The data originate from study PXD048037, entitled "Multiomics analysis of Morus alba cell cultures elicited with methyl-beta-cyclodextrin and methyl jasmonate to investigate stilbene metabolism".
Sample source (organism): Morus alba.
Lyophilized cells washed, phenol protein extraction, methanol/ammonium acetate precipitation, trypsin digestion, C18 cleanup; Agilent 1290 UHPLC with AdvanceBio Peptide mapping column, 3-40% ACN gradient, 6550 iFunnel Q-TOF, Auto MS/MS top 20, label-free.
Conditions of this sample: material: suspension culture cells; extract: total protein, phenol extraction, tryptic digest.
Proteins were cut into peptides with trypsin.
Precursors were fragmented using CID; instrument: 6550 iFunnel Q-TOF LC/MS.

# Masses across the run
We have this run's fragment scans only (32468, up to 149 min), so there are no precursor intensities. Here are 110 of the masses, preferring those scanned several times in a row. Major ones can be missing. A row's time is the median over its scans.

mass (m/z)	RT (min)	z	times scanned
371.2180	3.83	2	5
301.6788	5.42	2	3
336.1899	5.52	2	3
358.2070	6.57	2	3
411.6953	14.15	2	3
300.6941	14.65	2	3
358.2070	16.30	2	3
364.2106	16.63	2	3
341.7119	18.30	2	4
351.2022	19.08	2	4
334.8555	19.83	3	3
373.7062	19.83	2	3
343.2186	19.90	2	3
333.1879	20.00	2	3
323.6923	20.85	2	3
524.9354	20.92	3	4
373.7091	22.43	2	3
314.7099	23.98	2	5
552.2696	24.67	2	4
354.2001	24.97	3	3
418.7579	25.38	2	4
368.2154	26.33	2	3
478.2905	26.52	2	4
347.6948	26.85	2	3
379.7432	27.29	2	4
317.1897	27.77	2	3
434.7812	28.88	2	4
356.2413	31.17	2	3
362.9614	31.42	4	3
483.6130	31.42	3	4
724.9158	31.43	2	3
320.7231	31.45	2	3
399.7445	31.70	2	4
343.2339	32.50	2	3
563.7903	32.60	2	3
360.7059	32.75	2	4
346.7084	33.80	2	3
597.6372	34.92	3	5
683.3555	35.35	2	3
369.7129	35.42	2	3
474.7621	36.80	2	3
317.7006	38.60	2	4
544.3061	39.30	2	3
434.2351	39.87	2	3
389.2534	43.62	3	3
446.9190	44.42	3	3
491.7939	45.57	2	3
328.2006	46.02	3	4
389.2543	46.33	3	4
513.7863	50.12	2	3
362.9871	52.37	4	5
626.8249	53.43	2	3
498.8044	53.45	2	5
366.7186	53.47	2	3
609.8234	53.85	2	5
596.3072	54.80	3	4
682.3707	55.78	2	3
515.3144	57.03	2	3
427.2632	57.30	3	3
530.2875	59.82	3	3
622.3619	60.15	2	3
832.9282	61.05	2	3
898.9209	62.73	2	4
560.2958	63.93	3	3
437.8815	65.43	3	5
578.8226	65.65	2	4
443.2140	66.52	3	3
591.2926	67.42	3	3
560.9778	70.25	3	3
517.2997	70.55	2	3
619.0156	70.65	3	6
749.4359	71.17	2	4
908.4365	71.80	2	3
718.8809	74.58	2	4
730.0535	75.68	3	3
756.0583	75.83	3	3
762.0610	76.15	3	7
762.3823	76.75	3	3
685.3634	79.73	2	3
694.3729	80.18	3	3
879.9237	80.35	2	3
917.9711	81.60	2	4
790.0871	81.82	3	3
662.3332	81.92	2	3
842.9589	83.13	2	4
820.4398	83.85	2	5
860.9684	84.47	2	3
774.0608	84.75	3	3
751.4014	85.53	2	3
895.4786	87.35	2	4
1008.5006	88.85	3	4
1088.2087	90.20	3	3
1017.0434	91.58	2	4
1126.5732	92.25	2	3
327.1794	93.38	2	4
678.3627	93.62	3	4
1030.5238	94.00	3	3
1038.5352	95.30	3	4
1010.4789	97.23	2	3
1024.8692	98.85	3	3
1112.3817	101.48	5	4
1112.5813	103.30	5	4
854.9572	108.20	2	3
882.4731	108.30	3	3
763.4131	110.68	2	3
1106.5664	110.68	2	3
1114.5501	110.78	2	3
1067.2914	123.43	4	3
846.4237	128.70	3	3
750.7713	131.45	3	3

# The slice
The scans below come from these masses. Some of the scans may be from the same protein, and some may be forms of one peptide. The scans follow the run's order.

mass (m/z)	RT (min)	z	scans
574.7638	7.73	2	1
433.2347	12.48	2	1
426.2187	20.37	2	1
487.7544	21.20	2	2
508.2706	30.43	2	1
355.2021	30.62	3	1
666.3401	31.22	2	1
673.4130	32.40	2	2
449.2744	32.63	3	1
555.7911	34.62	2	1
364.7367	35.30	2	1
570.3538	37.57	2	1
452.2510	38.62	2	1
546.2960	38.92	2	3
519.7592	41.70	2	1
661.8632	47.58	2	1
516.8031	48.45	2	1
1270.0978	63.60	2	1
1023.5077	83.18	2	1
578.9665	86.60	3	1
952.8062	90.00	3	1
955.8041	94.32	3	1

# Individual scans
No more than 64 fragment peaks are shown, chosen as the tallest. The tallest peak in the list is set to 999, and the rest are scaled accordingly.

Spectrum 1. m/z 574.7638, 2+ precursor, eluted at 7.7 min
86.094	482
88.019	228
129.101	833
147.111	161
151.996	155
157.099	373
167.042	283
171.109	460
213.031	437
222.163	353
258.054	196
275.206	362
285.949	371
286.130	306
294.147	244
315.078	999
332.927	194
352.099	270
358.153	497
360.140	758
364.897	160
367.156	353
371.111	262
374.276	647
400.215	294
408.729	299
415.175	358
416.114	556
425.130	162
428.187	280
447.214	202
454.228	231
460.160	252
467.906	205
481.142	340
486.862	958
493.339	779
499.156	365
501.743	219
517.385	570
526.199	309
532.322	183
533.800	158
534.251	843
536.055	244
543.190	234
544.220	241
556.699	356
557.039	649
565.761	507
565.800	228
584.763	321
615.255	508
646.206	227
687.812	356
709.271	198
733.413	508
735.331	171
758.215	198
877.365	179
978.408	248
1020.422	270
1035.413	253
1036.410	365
Candidate peptides:
1) LGDEEASDANK	90%
Source protein: Hyaluronan/mRNA-binding protein domain-containing protein (L484_024026, W9RPW5, Morus notabilis)
Peak assignments: 147.111 y1 | 447.214 y4 | 534.251 y5 | 978.408 y9 | 1035.413 y10 | 171.109 b2 | 415.175 b4 | 544.220 b5 | 615.255 b6 | 129.101 y1-H2O | 526.199 b5-H2O | 86.094 imm L/I

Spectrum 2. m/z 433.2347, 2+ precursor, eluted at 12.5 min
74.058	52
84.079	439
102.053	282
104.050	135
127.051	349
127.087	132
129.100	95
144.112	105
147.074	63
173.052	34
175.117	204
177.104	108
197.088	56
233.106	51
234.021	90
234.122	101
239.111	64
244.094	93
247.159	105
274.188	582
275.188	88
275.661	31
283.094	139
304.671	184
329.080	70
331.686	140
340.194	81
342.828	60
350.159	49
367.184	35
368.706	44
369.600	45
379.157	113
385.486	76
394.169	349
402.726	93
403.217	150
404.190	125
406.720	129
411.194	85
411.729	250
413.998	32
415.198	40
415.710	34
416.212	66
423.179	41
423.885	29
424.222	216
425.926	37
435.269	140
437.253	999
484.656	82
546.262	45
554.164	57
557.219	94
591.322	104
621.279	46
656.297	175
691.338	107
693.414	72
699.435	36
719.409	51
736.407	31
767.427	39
Candidate peptides:
1) EGAK[Carbamyl]YVR	80%
Source protein: SHSP domain-containing protein (L484_003777, W9QZZ7, Morus notabilis), if the peptide is right
Peak assignments: 175.117 y1 | 274.188 y2 | 437.253 y3 | 340.194 y5 2+ | 736.407 y6 | 368.706 y6 2+ | 691.338 b6 | 591.322 y4-NH3 | 331.686 y5-NH3 2+ | 411.194 b4-H2O | 102.053 a1 | 424.222 prec-H2O 2+

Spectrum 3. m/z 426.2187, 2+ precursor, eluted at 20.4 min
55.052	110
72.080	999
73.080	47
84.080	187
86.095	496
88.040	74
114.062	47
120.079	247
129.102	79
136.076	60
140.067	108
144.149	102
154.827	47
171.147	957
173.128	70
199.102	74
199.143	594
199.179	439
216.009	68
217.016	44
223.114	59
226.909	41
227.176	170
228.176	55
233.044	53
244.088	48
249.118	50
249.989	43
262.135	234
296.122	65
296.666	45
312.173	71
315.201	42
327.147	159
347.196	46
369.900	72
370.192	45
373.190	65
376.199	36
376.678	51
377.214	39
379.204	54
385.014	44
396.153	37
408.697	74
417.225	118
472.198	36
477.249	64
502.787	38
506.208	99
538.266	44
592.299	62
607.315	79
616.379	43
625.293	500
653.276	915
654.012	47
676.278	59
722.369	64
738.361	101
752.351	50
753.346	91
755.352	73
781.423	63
Candidate peptides: none found

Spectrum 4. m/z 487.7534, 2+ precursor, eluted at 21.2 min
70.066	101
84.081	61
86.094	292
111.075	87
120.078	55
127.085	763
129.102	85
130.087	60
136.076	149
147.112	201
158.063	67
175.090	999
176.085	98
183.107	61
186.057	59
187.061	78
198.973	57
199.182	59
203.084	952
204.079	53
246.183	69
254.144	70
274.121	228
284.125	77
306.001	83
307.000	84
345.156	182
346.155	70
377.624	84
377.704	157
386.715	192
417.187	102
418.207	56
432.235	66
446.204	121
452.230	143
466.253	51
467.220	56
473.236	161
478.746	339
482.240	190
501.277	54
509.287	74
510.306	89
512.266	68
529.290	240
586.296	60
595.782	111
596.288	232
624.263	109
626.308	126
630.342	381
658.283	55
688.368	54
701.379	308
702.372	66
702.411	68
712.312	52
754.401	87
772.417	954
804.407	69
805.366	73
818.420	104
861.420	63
Candidate peptides:
1) AMAATPADVK	99%
Source protein: SHSP domain-containing protein (L484_003777, W9QZZ7, Morus notabilis)
Peak assignments: 147.112 y1 | 246.183 y2 | 529.290 y5 | 630.342 y6 | 701.379 y7 | 772.417 y8 | 386.715 y8 2+ | 452.230 y9 2+ | 203.084 b2 | 274.121 b3 | 345.156 b4 | 446.204 b5 | 129.102 y1-H2O | 130.087 y1-NH3 | 512.266 y5-NH3 | 754.401 y8-H2O | 377.704 y8-H2O 2+ | 596.288 b7-H2O | 175.090 a2 | 418.207 a5 | 478.746 prec-H2O 2+ | 284.125 internal-PAD | 70.066 imm P | 84.081 imm K-NH3

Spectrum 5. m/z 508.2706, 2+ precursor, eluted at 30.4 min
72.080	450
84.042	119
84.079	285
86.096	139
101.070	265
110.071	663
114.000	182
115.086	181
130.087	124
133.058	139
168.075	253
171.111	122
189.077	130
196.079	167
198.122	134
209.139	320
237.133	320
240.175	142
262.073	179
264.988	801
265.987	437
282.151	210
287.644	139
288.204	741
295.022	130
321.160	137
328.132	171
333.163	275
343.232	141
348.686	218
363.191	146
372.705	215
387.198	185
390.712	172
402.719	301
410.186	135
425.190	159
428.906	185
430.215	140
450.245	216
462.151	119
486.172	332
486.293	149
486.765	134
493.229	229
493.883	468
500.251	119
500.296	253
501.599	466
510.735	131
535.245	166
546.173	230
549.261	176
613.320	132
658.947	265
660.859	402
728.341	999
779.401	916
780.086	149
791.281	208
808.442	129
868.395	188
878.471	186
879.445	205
Candidate peptides:
1) HVNVYDLR	98%
Source protein: Mitotic checkpoint protein (L484_003684, W9RAF5, Morus notabilis)
Peak assignments: 288.204 y2 | 779.401 y6 | 878.471 y7 | 237.133 b2 | 450.245 b4 | 613.320 b5 | 728.341 b6 | 549.261 y4-NH3 | 333.163 b3-H2O | 209.139 a2 | 72.080 imm V | 86.096 imm L/I | 110.071 imm H

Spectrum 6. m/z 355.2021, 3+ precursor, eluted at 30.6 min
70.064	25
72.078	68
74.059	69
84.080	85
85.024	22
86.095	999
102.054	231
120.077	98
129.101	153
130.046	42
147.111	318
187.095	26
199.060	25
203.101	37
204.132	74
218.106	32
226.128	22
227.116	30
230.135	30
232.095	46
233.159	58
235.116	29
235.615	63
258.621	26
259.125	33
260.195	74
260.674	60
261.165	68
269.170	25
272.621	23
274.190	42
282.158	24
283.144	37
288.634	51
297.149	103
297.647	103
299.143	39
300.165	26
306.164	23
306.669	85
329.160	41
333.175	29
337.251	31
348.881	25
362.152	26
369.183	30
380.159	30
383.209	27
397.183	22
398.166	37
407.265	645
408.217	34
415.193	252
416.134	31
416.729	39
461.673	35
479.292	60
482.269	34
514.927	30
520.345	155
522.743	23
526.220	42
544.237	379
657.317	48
Candidate peptides:
1) KGNDEIFIK	90%
Source protein: Hyaluronan/mRNA-binding protein domain-containing protein (L484_024026, W9RPW5, Morus notabilis)
Peak assignments: 147.111 y1 | 74.059 y1 2+ | 260.195 y2 | 407.265 y3 | 204.132 y3 2+ | 520.345 y4 | 260.674 y4 2+ | 300.165 b3 | 415.193 b4 | 544.237 b5 | 272.621 b5 2+ | 657.317 b6 | 329.160 b6 2+ | 129.101 y1-H2O | 282.158 b3-H2O | 283.144 b3-NH3 | 397.183 b4-H2O | 398.166 b4-NH3 | 526.220 b5-H2O | 84.080 imm K-NH3 | 86.095 imm L/I | 102.054 imm E | 120.077 imm F

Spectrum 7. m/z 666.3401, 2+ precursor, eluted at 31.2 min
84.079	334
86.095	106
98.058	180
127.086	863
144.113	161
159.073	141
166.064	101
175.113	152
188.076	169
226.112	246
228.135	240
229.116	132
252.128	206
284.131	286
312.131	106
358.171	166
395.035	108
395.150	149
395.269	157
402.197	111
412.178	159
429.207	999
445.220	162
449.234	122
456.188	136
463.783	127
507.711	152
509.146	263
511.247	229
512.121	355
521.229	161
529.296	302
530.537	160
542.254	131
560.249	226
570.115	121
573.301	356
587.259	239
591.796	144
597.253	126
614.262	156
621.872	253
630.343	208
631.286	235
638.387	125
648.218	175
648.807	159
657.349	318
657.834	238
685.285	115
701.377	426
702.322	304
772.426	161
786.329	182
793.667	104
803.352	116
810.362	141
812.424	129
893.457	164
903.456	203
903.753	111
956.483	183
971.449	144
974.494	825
Against scan 4, this peptide measures about 357.17 Da heavier. Shared peaks include scan 4's y5, y6, y7 and y8. Shifted by that mass: scan 4's b2 to 560.249 (b5 here), b3 to 631.286 (b6 here), b4 to 702.322 (b7 here).
Candidate peptides:
1) DAK[Carbamyl]AMAATPADVK	90%
Source protein: SHSP domain-containing protein (L484_003777, W9QZZ7, Morus notabilis)
Peak assignments: 529.296 y5 | 630.343 y6 | 701.377 y7 | 772.426 y8 | 903.456 y9 | 974.494 y10 | 573.301 y11 2+ | 358.171 b3 | 429.207 b4 | 560.249 b5 | 631.286 b6 | 702.322 b7 | 971.449 b10 | 956.483 y10-H2O | 412.178 b4-NH3 | 614.262 b6-NH3 | 445.220 internal-AK[Carbamyl]AM

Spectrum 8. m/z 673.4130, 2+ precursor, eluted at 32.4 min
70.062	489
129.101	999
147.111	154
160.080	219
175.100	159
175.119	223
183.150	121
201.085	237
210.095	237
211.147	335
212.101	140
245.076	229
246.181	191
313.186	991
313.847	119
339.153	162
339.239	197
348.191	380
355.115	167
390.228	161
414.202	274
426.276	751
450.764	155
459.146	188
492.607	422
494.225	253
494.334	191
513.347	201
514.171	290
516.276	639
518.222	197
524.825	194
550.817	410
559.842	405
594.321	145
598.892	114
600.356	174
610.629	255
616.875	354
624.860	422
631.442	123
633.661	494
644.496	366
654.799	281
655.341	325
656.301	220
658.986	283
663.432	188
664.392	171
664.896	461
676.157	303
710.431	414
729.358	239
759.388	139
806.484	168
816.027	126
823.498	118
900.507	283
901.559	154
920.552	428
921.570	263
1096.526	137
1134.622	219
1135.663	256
Candidate peptides:
1) LPSKPLPPAQAVK	99%
Source protein: Hyaluronan/mRNA-binding protein domain-containing protein (L484_024026, W9RPW5, Morus notabilis)
Peak assignments: 147.111 y1 | 246.181 y2 | 710.431 y7 | 823.498 y8 | 920.552 y9 | 524.825 y10 2+ | 1135.663 y11 | 616.875 y12 2+ | 211.147 b2 | 426.276 b4 | 901.559 b9 | 550.817 b11 2+ | 600.356 b12 2+ | 129.101 y1-H2O | 806.484 y8-NH3 | 559.842 y11-NH3 2+ | 183.150 a2 | 664.896 prec-NH3 2+ | 313.186 internal-PSK | 339.239 internal-KPL | 70.062 imm P

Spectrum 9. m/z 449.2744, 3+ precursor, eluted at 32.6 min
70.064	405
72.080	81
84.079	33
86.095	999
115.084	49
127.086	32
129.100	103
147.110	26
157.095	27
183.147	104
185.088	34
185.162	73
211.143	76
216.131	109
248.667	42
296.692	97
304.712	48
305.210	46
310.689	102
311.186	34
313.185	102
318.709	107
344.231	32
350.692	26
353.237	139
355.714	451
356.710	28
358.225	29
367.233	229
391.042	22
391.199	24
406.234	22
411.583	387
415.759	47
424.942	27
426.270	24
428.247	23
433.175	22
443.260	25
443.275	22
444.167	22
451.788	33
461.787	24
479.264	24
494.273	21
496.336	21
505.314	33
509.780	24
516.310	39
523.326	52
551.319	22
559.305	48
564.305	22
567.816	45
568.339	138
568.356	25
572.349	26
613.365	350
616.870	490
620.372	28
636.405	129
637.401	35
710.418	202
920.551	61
The same neutral mass as scan 8, at another charge and at about the same time. Shared peaks include that scan's b2, b4, y1, y7, y9 and y12 2+.
Candidate peptides:
1) LPSKPLPPAQAVK	90%
Source protein: Hyaluronan/mRNA-binding protein domain-containing protein (L484_024026, W9RPW5, Morus notabilis)
Peak assignments: 147.110 y1 | 516.310 y5 | 613.365 y6 | 710.418 y7 | 355.714 y7 2+ | 920.551 y9 | 568.339 y11 2+ | 616.870 y12 2+ | 411.583 y12 3+ | 211.143 b2 | 426.270 b4 | 523.326 b5 | 636.405 b6 | 318.709 b6 2+ | 367.233 b7 2+ | 415.759 b8 2+ | 428.247 y4-NH3 | 505.314 b5-H2O | 358.225 b7-H2O 2+ | 183.147 a2 | 443.275 prec-H2O 3+ | 216.131 internal-SK | 313.185 internal-PSK | 620.372 internal-PSKPLP | 70.064 imm P | 72.080 imm V | 86.095 imm L/I

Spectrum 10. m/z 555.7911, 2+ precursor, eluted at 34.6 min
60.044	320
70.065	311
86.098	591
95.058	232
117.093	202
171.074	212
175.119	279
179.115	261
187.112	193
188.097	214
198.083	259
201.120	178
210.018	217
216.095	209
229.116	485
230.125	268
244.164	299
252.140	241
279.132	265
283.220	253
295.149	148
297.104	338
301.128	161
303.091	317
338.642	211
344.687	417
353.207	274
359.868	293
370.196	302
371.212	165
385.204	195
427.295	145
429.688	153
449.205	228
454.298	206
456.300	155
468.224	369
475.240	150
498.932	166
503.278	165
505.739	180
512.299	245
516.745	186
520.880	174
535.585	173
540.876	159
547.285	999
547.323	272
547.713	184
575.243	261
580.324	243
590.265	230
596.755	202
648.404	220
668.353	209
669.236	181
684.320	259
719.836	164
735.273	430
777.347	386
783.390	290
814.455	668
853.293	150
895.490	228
Candidate peptides:
1) NTLNWAVHR	90%
Source protein: NADH dehydrogenase [ubiquinone] 1 beta subcomplex subunit 9 (L484_004478, W9R9D4, Morus notabilis)
Peak assignments: 175.119 y1 | 668.353 y5 | 895.490 y7 | 216.095 b2 | 295.149 y2-NH3 | 547.285 prec-NH3 2+ | 86.098 imm L/I

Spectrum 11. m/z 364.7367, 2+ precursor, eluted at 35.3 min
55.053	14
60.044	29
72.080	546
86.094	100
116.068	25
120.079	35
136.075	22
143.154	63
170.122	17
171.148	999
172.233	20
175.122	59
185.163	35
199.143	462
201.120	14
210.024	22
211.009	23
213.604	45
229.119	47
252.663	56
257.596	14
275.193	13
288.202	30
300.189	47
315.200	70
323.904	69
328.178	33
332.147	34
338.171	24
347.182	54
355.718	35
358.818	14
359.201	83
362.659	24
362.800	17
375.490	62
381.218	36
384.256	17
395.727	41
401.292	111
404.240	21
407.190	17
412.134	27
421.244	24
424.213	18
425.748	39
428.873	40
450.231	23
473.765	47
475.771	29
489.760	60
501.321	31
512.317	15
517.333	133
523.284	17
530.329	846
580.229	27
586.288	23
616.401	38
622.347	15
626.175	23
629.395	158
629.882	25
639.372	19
Candidate peptides: unknown

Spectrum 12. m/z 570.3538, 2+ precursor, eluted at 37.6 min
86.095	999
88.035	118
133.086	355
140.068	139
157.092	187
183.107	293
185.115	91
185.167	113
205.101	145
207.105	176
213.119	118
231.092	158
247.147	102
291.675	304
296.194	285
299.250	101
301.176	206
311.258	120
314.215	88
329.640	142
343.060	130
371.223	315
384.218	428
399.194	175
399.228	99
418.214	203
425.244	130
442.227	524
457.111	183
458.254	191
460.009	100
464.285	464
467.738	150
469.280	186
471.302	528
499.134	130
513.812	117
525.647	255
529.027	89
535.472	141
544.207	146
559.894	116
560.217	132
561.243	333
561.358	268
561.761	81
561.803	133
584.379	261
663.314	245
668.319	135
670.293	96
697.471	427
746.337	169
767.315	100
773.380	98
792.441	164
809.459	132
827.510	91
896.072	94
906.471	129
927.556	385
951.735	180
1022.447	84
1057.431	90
Candidate peptides:
1) IVTEILPAKK[Formyl]	35%
Source protein: a variant or close relative of peptide-methionine (S)-S-oxide reductase (L484_018939, W9RJD5, Morus notabilis), if the peptide is right
Peak assignments: 471.302 y4 | 584.379 y5 | 697.471 y6 | 927.556 y8 | 464.285 y8 2+ | 513.812 y9 2+ | 296.194 b3-H2O | 425.244 b4-H2O | 185.167 a2 | 561.358 prec-H2O 2+ | 86.095 imm L/I

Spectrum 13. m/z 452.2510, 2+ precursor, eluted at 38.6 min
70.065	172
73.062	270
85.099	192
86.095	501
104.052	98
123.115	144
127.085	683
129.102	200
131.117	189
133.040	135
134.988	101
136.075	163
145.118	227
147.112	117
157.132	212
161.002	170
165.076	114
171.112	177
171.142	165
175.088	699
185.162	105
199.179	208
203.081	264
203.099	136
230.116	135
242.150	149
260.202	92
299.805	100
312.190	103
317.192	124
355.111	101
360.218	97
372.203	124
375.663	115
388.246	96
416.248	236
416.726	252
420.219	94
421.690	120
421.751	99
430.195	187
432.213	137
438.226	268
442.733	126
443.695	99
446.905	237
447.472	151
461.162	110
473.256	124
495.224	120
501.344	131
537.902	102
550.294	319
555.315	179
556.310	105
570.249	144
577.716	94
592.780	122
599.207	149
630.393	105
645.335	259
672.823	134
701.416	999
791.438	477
Candidate peptides:
1) AMAELQLK	99%
Source protein: Heat shock 70 kDa protein 8 (L484_012384, W9S937, Morus notabilis)
Peak assignments: 147.112 y1 | 260.202 y2 | 501.344 y4 | 630.393 y5 | 701.416 y6 | 416.726 y7 2+ | 203.081 b2 | 129.102 y1-H2O | 175.088 a2 | 86.095 imm L/I | 104.052 imm M

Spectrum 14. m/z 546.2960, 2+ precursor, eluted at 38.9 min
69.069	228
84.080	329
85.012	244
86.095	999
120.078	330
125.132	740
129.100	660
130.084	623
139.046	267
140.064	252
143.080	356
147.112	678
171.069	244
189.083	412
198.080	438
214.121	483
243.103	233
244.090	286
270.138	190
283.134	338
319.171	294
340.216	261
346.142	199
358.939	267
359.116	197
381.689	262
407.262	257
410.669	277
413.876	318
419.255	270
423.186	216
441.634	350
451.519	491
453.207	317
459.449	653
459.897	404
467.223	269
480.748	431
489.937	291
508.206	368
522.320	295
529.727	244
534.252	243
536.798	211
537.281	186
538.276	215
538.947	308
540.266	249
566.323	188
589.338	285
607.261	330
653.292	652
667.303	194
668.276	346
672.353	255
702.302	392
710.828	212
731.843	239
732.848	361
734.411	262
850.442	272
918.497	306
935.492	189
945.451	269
Candidate peptides: not identified

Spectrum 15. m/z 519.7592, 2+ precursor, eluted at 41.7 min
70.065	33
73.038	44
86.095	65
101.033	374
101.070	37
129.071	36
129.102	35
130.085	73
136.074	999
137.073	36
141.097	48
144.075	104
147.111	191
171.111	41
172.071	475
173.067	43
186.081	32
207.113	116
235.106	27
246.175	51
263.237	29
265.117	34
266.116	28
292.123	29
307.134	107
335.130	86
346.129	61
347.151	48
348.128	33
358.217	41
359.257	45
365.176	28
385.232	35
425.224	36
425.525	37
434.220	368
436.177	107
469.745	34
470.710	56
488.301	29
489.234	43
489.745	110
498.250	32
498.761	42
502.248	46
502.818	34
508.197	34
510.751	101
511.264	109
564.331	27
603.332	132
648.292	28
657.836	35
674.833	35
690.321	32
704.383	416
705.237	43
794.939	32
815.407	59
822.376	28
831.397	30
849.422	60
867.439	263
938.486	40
Candidate peptides: no confident match

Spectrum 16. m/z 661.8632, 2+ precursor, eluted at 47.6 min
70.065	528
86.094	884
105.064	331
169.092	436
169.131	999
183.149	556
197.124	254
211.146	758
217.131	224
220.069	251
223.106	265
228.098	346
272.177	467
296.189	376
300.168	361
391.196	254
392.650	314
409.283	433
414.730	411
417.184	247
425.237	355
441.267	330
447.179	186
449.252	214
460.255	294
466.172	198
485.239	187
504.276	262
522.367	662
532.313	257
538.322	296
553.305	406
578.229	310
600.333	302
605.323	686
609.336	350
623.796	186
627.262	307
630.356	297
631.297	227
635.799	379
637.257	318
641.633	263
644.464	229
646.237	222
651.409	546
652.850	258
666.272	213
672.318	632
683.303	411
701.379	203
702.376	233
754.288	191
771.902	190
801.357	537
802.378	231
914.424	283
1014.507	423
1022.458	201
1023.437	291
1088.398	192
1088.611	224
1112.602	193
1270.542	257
Candidate peptides:
1) IPVVLEPKPDES	99%
Source protein: Protease Do-like 1 (L484_020508, W9SPU6, Morus notabilis)
Peak assignments: 447.179 y4 | 672.318 y6 | 801.357 y7 | 1112.602 y10 | 605.323 y11 2+ | 211.146 b2 | 409.283 b4 | 522.367 b5 | 651.409 b6 | 609.336 b11 2+ | 600.333 b11-H2O 2+ | 183.149 a2 | 652.850 prec-H2O 2+ | 538.322 internal-PVVLE | 70.065 imm P | 86.094 imm L/I

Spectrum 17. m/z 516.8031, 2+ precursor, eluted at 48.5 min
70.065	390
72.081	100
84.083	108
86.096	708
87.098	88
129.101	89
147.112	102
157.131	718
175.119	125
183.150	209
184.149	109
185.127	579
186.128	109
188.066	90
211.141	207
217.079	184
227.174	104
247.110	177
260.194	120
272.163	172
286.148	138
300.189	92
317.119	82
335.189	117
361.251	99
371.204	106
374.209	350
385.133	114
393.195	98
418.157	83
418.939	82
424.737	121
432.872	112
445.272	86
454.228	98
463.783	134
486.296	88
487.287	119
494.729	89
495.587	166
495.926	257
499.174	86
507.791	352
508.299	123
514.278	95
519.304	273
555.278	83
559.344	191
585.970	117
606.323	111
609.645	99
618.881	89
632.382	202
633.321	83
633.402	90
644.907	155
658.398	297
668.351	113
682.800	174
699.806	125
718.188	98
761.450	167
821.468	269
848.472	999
Candidate peptides:
1) ALSELASTLK	99%
Source protein: Glycosyltransferase (L484_018527, W9S3Q8, Morus notabilis)
Peak assignments: 147.112 y1 | 260.194 y2 | 361.251 y3 | 519.304 y5 | 632.382 y6 | 761.450 y7 | 848.472 y8 | 424.737 y8 2+ | 185.127 b2 | 272.163 b3 | 514.278 b5 | 129.101 y1-H2O | 157.131 a2 | 507.791 prec-H2O 2+ | 86.096 imm L/I | 87.098 imm L/I isotope

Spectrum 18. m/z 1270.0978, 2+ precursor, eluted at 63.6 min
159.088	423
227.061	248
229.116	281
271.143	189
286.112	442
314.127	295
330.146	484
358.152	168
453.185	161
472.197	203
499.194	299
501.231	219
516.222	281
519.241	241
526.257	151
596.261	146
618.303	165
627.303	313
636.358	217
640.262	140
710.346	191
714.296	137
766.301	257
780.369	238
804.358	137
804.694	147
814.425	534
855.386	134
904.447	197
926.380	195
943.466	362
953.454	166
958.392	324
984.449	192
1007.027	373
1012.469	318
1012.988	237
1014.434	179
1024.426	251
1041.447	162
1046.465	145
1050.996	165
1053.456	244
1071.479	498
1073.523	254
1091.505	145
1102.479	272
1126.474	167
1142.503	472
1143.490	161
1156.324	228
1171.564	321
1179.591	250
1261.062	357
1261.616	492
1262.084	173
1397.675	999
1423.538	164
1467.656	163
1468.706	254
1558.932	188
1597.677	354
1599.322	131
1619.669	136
Candidate peptides:
1) GNWGTPTDEIAPEVEEPVVENEK	99%
Source protein: Hyaluronan/mRNA-binding protein domain-containing protein (L484_024026, W9RPW5, Morus notabilis)
Peak assignments: 519.241 y4 | 618.303 y5 | 814.425 y7 | 943.466 y8 | 1171.564 y10 | 1397.675 y12 | 1468.706 y13 | 1012.469 y18 2+ | 1091.505 y20 2+ | 358.152 b3 | 516.222 b5 | 958.392 b9 | 1071.479 b10 | 1142.503 b11 | 1467.656 b14 | 501.231 y4-H2O | 904.447 y16-H2O 2+ | 499.194 b5-NH3 | 1053.456 b10-H2O | 1261.062 prec-H2O 2+ | 472.197 internal-VENE | 159.088 imm W

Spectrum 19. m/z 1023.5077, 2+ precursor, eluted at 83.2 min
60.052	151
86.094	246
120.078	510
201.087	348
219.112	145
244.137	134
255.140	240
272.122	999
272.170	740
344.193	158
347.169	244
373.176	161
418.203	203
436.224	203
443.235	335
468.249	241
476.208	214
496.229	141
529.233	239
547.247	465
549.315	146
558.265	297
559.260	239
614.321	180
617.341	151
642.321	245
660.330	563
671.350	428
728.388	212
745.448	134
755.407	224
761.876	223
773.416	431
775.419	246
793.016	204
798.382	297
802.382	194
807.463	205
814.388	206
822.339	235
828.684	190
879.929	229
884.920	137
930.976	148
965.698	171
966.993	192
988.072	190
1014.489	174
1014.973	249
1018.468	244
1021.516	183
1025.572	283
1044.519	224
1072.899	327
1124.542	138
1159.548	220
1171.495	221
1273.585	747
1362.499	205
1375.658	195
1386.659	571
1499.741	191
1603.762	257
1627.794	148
Candidate peptides:
1) EAAFQIINDELMLDGNPR	99%
Source protein: a variant or close relative of Glutamate decarboxylase (L484_025123, W9RAV1, Morus notabilis)
Peak assignments: 272.170 y2 | 443.235 y4 | 558.265 y5 | 671.350 y6 | 802.382 y7 | 1044.519 y9 | 1159.548 y10 | 1273.585 y11 | 1386.659 y12 | 1499.741 y13 | 1627.794 y14 | 201.087 b2 | 272.122 b3 | 547.247 b5 | 660.330 b6 | 773.416 b7 | 1375.658 b12 | 1603.762 b14 | 529.233 b5-H2O | 642.321 b6-H2O | 755.407 b7-H2O | 1014.489 prec-H2O 2+ | 1014.973 prec-NH3 2+ | 219.112 internal-AF | 347.169 internal-AFQ | 86.094 imm L/I | 120.078 imm F

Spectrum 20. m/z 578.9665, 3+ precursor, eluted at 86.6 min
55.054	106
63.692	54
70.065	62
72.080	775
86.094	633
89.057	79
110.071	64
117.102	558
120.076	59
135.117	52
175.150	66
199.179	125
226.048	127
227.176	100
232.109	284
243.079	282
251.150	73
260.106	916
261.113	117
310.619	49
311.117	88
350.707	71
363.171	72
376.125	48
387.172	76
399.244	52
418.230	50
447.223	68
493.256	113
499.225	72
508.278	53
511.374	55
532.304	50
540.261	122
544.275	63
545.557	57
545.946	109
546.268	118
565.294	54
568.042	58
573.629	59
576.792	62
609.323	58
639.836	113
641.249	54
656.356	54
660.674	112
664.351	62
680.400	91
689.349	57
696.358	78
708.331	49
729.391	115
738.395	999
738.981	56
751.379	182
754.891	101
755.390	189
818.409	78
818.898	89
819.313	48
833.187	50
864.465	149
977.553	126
Candidate peptides:
1) VC[Carbamidomethyl]PYTHLLSVFWGR	99%
Source protein: peptide-methionine (S)-S-oxide reductase (L484_018939, W9RJD5, Morus notabilis)
Peak assignments: 565.294 y4 | 664.351 y5 | 751.379 y6 | 864.465 y7 | 977.553 y8 | 738.395 y12 2+ | 818.409 y13 2+ | 260.106 b2 | 729.391 y12-H2O 2+ | 576.792 b10-H2O 2+ | 232.109 a2 | 199.179 internal-LL-CO | 227.176 internal-LL | 251.150 internal-HL | 499.225 internal-PYTH | 70.065 imm P | 72.080 imm V | 86.094 imm L/I | 110.071 imm H

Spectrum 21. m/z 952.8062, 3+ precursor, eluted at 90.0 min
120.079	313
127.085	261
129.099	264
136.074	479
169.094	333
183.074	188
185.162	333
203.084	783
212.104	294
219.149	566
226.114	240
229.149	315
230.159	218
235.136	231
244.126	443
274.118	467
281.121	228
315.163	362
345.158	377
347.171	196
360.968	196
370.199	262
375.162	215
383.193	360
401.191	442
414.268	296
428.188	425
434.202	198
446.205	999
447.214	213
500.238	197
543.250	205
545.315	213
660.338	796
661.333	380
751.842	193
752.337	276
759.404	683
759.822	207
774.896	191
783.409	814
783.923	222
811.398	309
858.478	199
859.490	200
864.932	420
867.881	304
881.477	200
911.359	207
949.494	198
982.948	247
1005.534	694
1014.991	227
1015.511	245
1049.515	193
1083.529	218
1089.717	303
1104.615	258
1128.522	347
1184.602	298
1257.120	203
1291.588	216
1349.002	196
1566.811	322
Candidate peptides:
1) AMAATP[Oxidation]ADVK[Carbamyl]EFPNSYVFVVDMPGLK	25%
2) AMAATPADVK[Carbamyl]EFP[Oxidation]NSYVFVVDMPGLK	15%
Source protein: SHSP domain-containing protein (L484_003777, W9QZZ7, Morus notabilis), if the peptide is right
Peak assignments for the first candidate: 414.268 y4 | 545.315 y5 | 660.338 y6 | 759.404 y7 | 858.478 y8 | 1005.534 y9 | 1104.615 y10 | 783.409 y14 2+ | 203.084 b2 | 274.118 b3 | 345.158 b4 | 446.205 b5 | 1291.588 b12 | 751.842 b14 2+ | 1049.515 b19 2+ | 774.896 y14-NH3 2+ | 428.188 b5-H2O | 867.881 b16-H2O 2+ | 212.104 internal-PN | 244.126 internal-AAT | 120.079 imm F | 136.074 imm Y

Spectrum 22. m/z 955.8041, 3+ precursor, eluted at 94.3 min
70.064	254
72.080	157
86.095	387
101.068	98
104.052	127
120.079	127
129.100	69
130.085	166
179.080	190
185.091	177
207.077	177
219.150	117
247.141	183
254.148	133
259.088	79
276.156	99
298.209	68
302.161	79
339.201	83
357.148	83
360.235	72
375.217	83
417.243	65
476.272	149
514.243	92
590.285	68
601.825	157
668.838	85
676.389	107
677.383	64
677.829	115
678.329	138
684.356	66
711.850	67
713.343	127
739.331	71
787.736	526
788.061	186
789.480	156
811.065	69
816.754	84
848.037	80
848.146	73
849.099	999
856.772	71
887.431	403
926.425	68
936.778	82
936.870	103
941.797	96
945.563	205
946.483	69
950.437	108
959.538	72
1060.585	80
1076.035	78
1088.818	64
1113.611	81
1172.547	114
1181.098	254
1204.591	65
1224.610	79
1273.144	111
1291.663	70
Candidate peptides:
1) FVLPENANTDAISAMCQDGVLTVTVEK	90%
Source protein: SHSP domain-containing protein (L484_003777, W9QZZ7, Morus notabilis)
Peak assignments: 276.156 y2 | 375.217 y3 | 476.272 y4 | 676.389 y6 | 789.480 y7 | 945.563 y9 | 1060.585 y10 | 1291.663 y12 | 711.850 y13 2+ | 247.141 b2 | 360.235 b3 | 1172.547 b11 | 130.085 y1-NH3 | 219.150 a2 | 70.064 imm P | 72.080 imm V | 86.095 imm L/I | 104.052 imm M | 120.079 imm F

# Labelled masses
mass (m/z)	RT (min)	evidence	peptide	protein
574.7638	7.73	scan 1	LGDEEASDANK	Hyaluronan/mRNA-binding protein domain-containing protein (W9RPW5)
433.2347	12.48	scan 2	EGAK[Carbamyl]YVR (uncertain)	SHSP domain-containing protein (W9QZZ7), if the peptide is right
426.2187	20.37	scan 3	unassigned	-
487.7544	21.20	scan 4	AMAATPADVK	SHSP domain-containing protein (W9QZZ7)
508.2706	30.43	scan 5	HVNVYDLR	Mitotic checkpoint protein (W9RAF5)
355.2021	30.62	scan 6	KGNDEIFIK	Hyaluronan/mRNA-binding protein domain-containing protein (W9RPW5)
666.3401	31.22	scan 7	DAK[Carbamyl]AMAATPADVK	SHSP domain-containing protein (W9QZZ7)
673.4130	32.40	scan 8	LPSKPLPPAQAVK	Hyaluronan/mRNA-binding protein domain-containing protein (W9RPW5)
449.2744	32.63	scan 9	LPSKPLPPAQAVK	Hyaluronan/mRNA-binding protein domain-containing protein (W9RPW5)
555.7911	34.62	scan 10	NTLNWAVHR	NADH dehydrogenase [ubiquinone] 1 beta subcomplex subunit 9 (W9R9D4)
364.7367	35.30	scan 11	unassigned	-
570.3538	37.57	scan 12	IVTEILPAKK[Formyl] (only a guess)	a variant or close relative of peptide-methionine (S)-S-oxide reductase (W9RJD5), if the peptide is right
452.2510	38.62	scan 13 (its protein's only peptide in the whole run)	AMAELQLK	Heat shock 70 kDa protein 8 (W9S937) (rests on one peptide)
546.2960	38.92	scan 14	unassigned	-
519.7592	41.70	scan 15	unassigned	-
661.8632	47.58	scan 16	IPVVLEPKPDES	Protease Do-like 1 (W9SPU6)
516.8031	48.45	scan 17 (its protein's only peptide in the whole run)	ALSELASTLK	Glycosyltransferase (W9S3Q8) (rests on one peptide)
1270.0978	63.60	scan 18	GNWGTPTDEIAPEVEEPVVENEK	Hyaluronan/mRNA-binding protein domain-containing protein (W9RPW5)
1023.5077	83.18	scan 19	EAAFQIINDELMLDGNPR	a variant or close relative of Glutamate decarboxylase (W9RAV1)
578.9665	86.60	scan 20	VC[Carbamidomethyl]PYTHLLSVFWGR	peptide-methionine (S)-S-oxide reductase (W9RJD5)
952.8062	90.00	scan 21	AMAATP[Oxidation]ADVK[Carbamyl]EFPNSYVFVVDMPGLK (only a guess)	SHSP domain-containing protein (W9QZZ7), if the peptide is right
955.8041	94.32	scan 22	FVLPENANTDAISAMCQDGVLTVTVEK	SHSP domain-containing protein (W9QZZ7)

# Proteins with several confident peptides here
- Scans 1, 6, 8, 9 and 18: 4 peptides of Hyaluronan/mRNA-binding protein domain-containing protein (L484_024026, W9RPW5, Morus notabilis). These scans cover residues 51-63, 206-228, 235-245 and 303-311 of its 463 residues.
- Scans 4, 7 and 22: 3 peptides of SHSP domain-containing protein (L484_003777, W9QZZ7, Morus notabilis). These scans cover residues 43-55 and 116-142 of its 159 residues. Scans 2 and 21 may belong here too.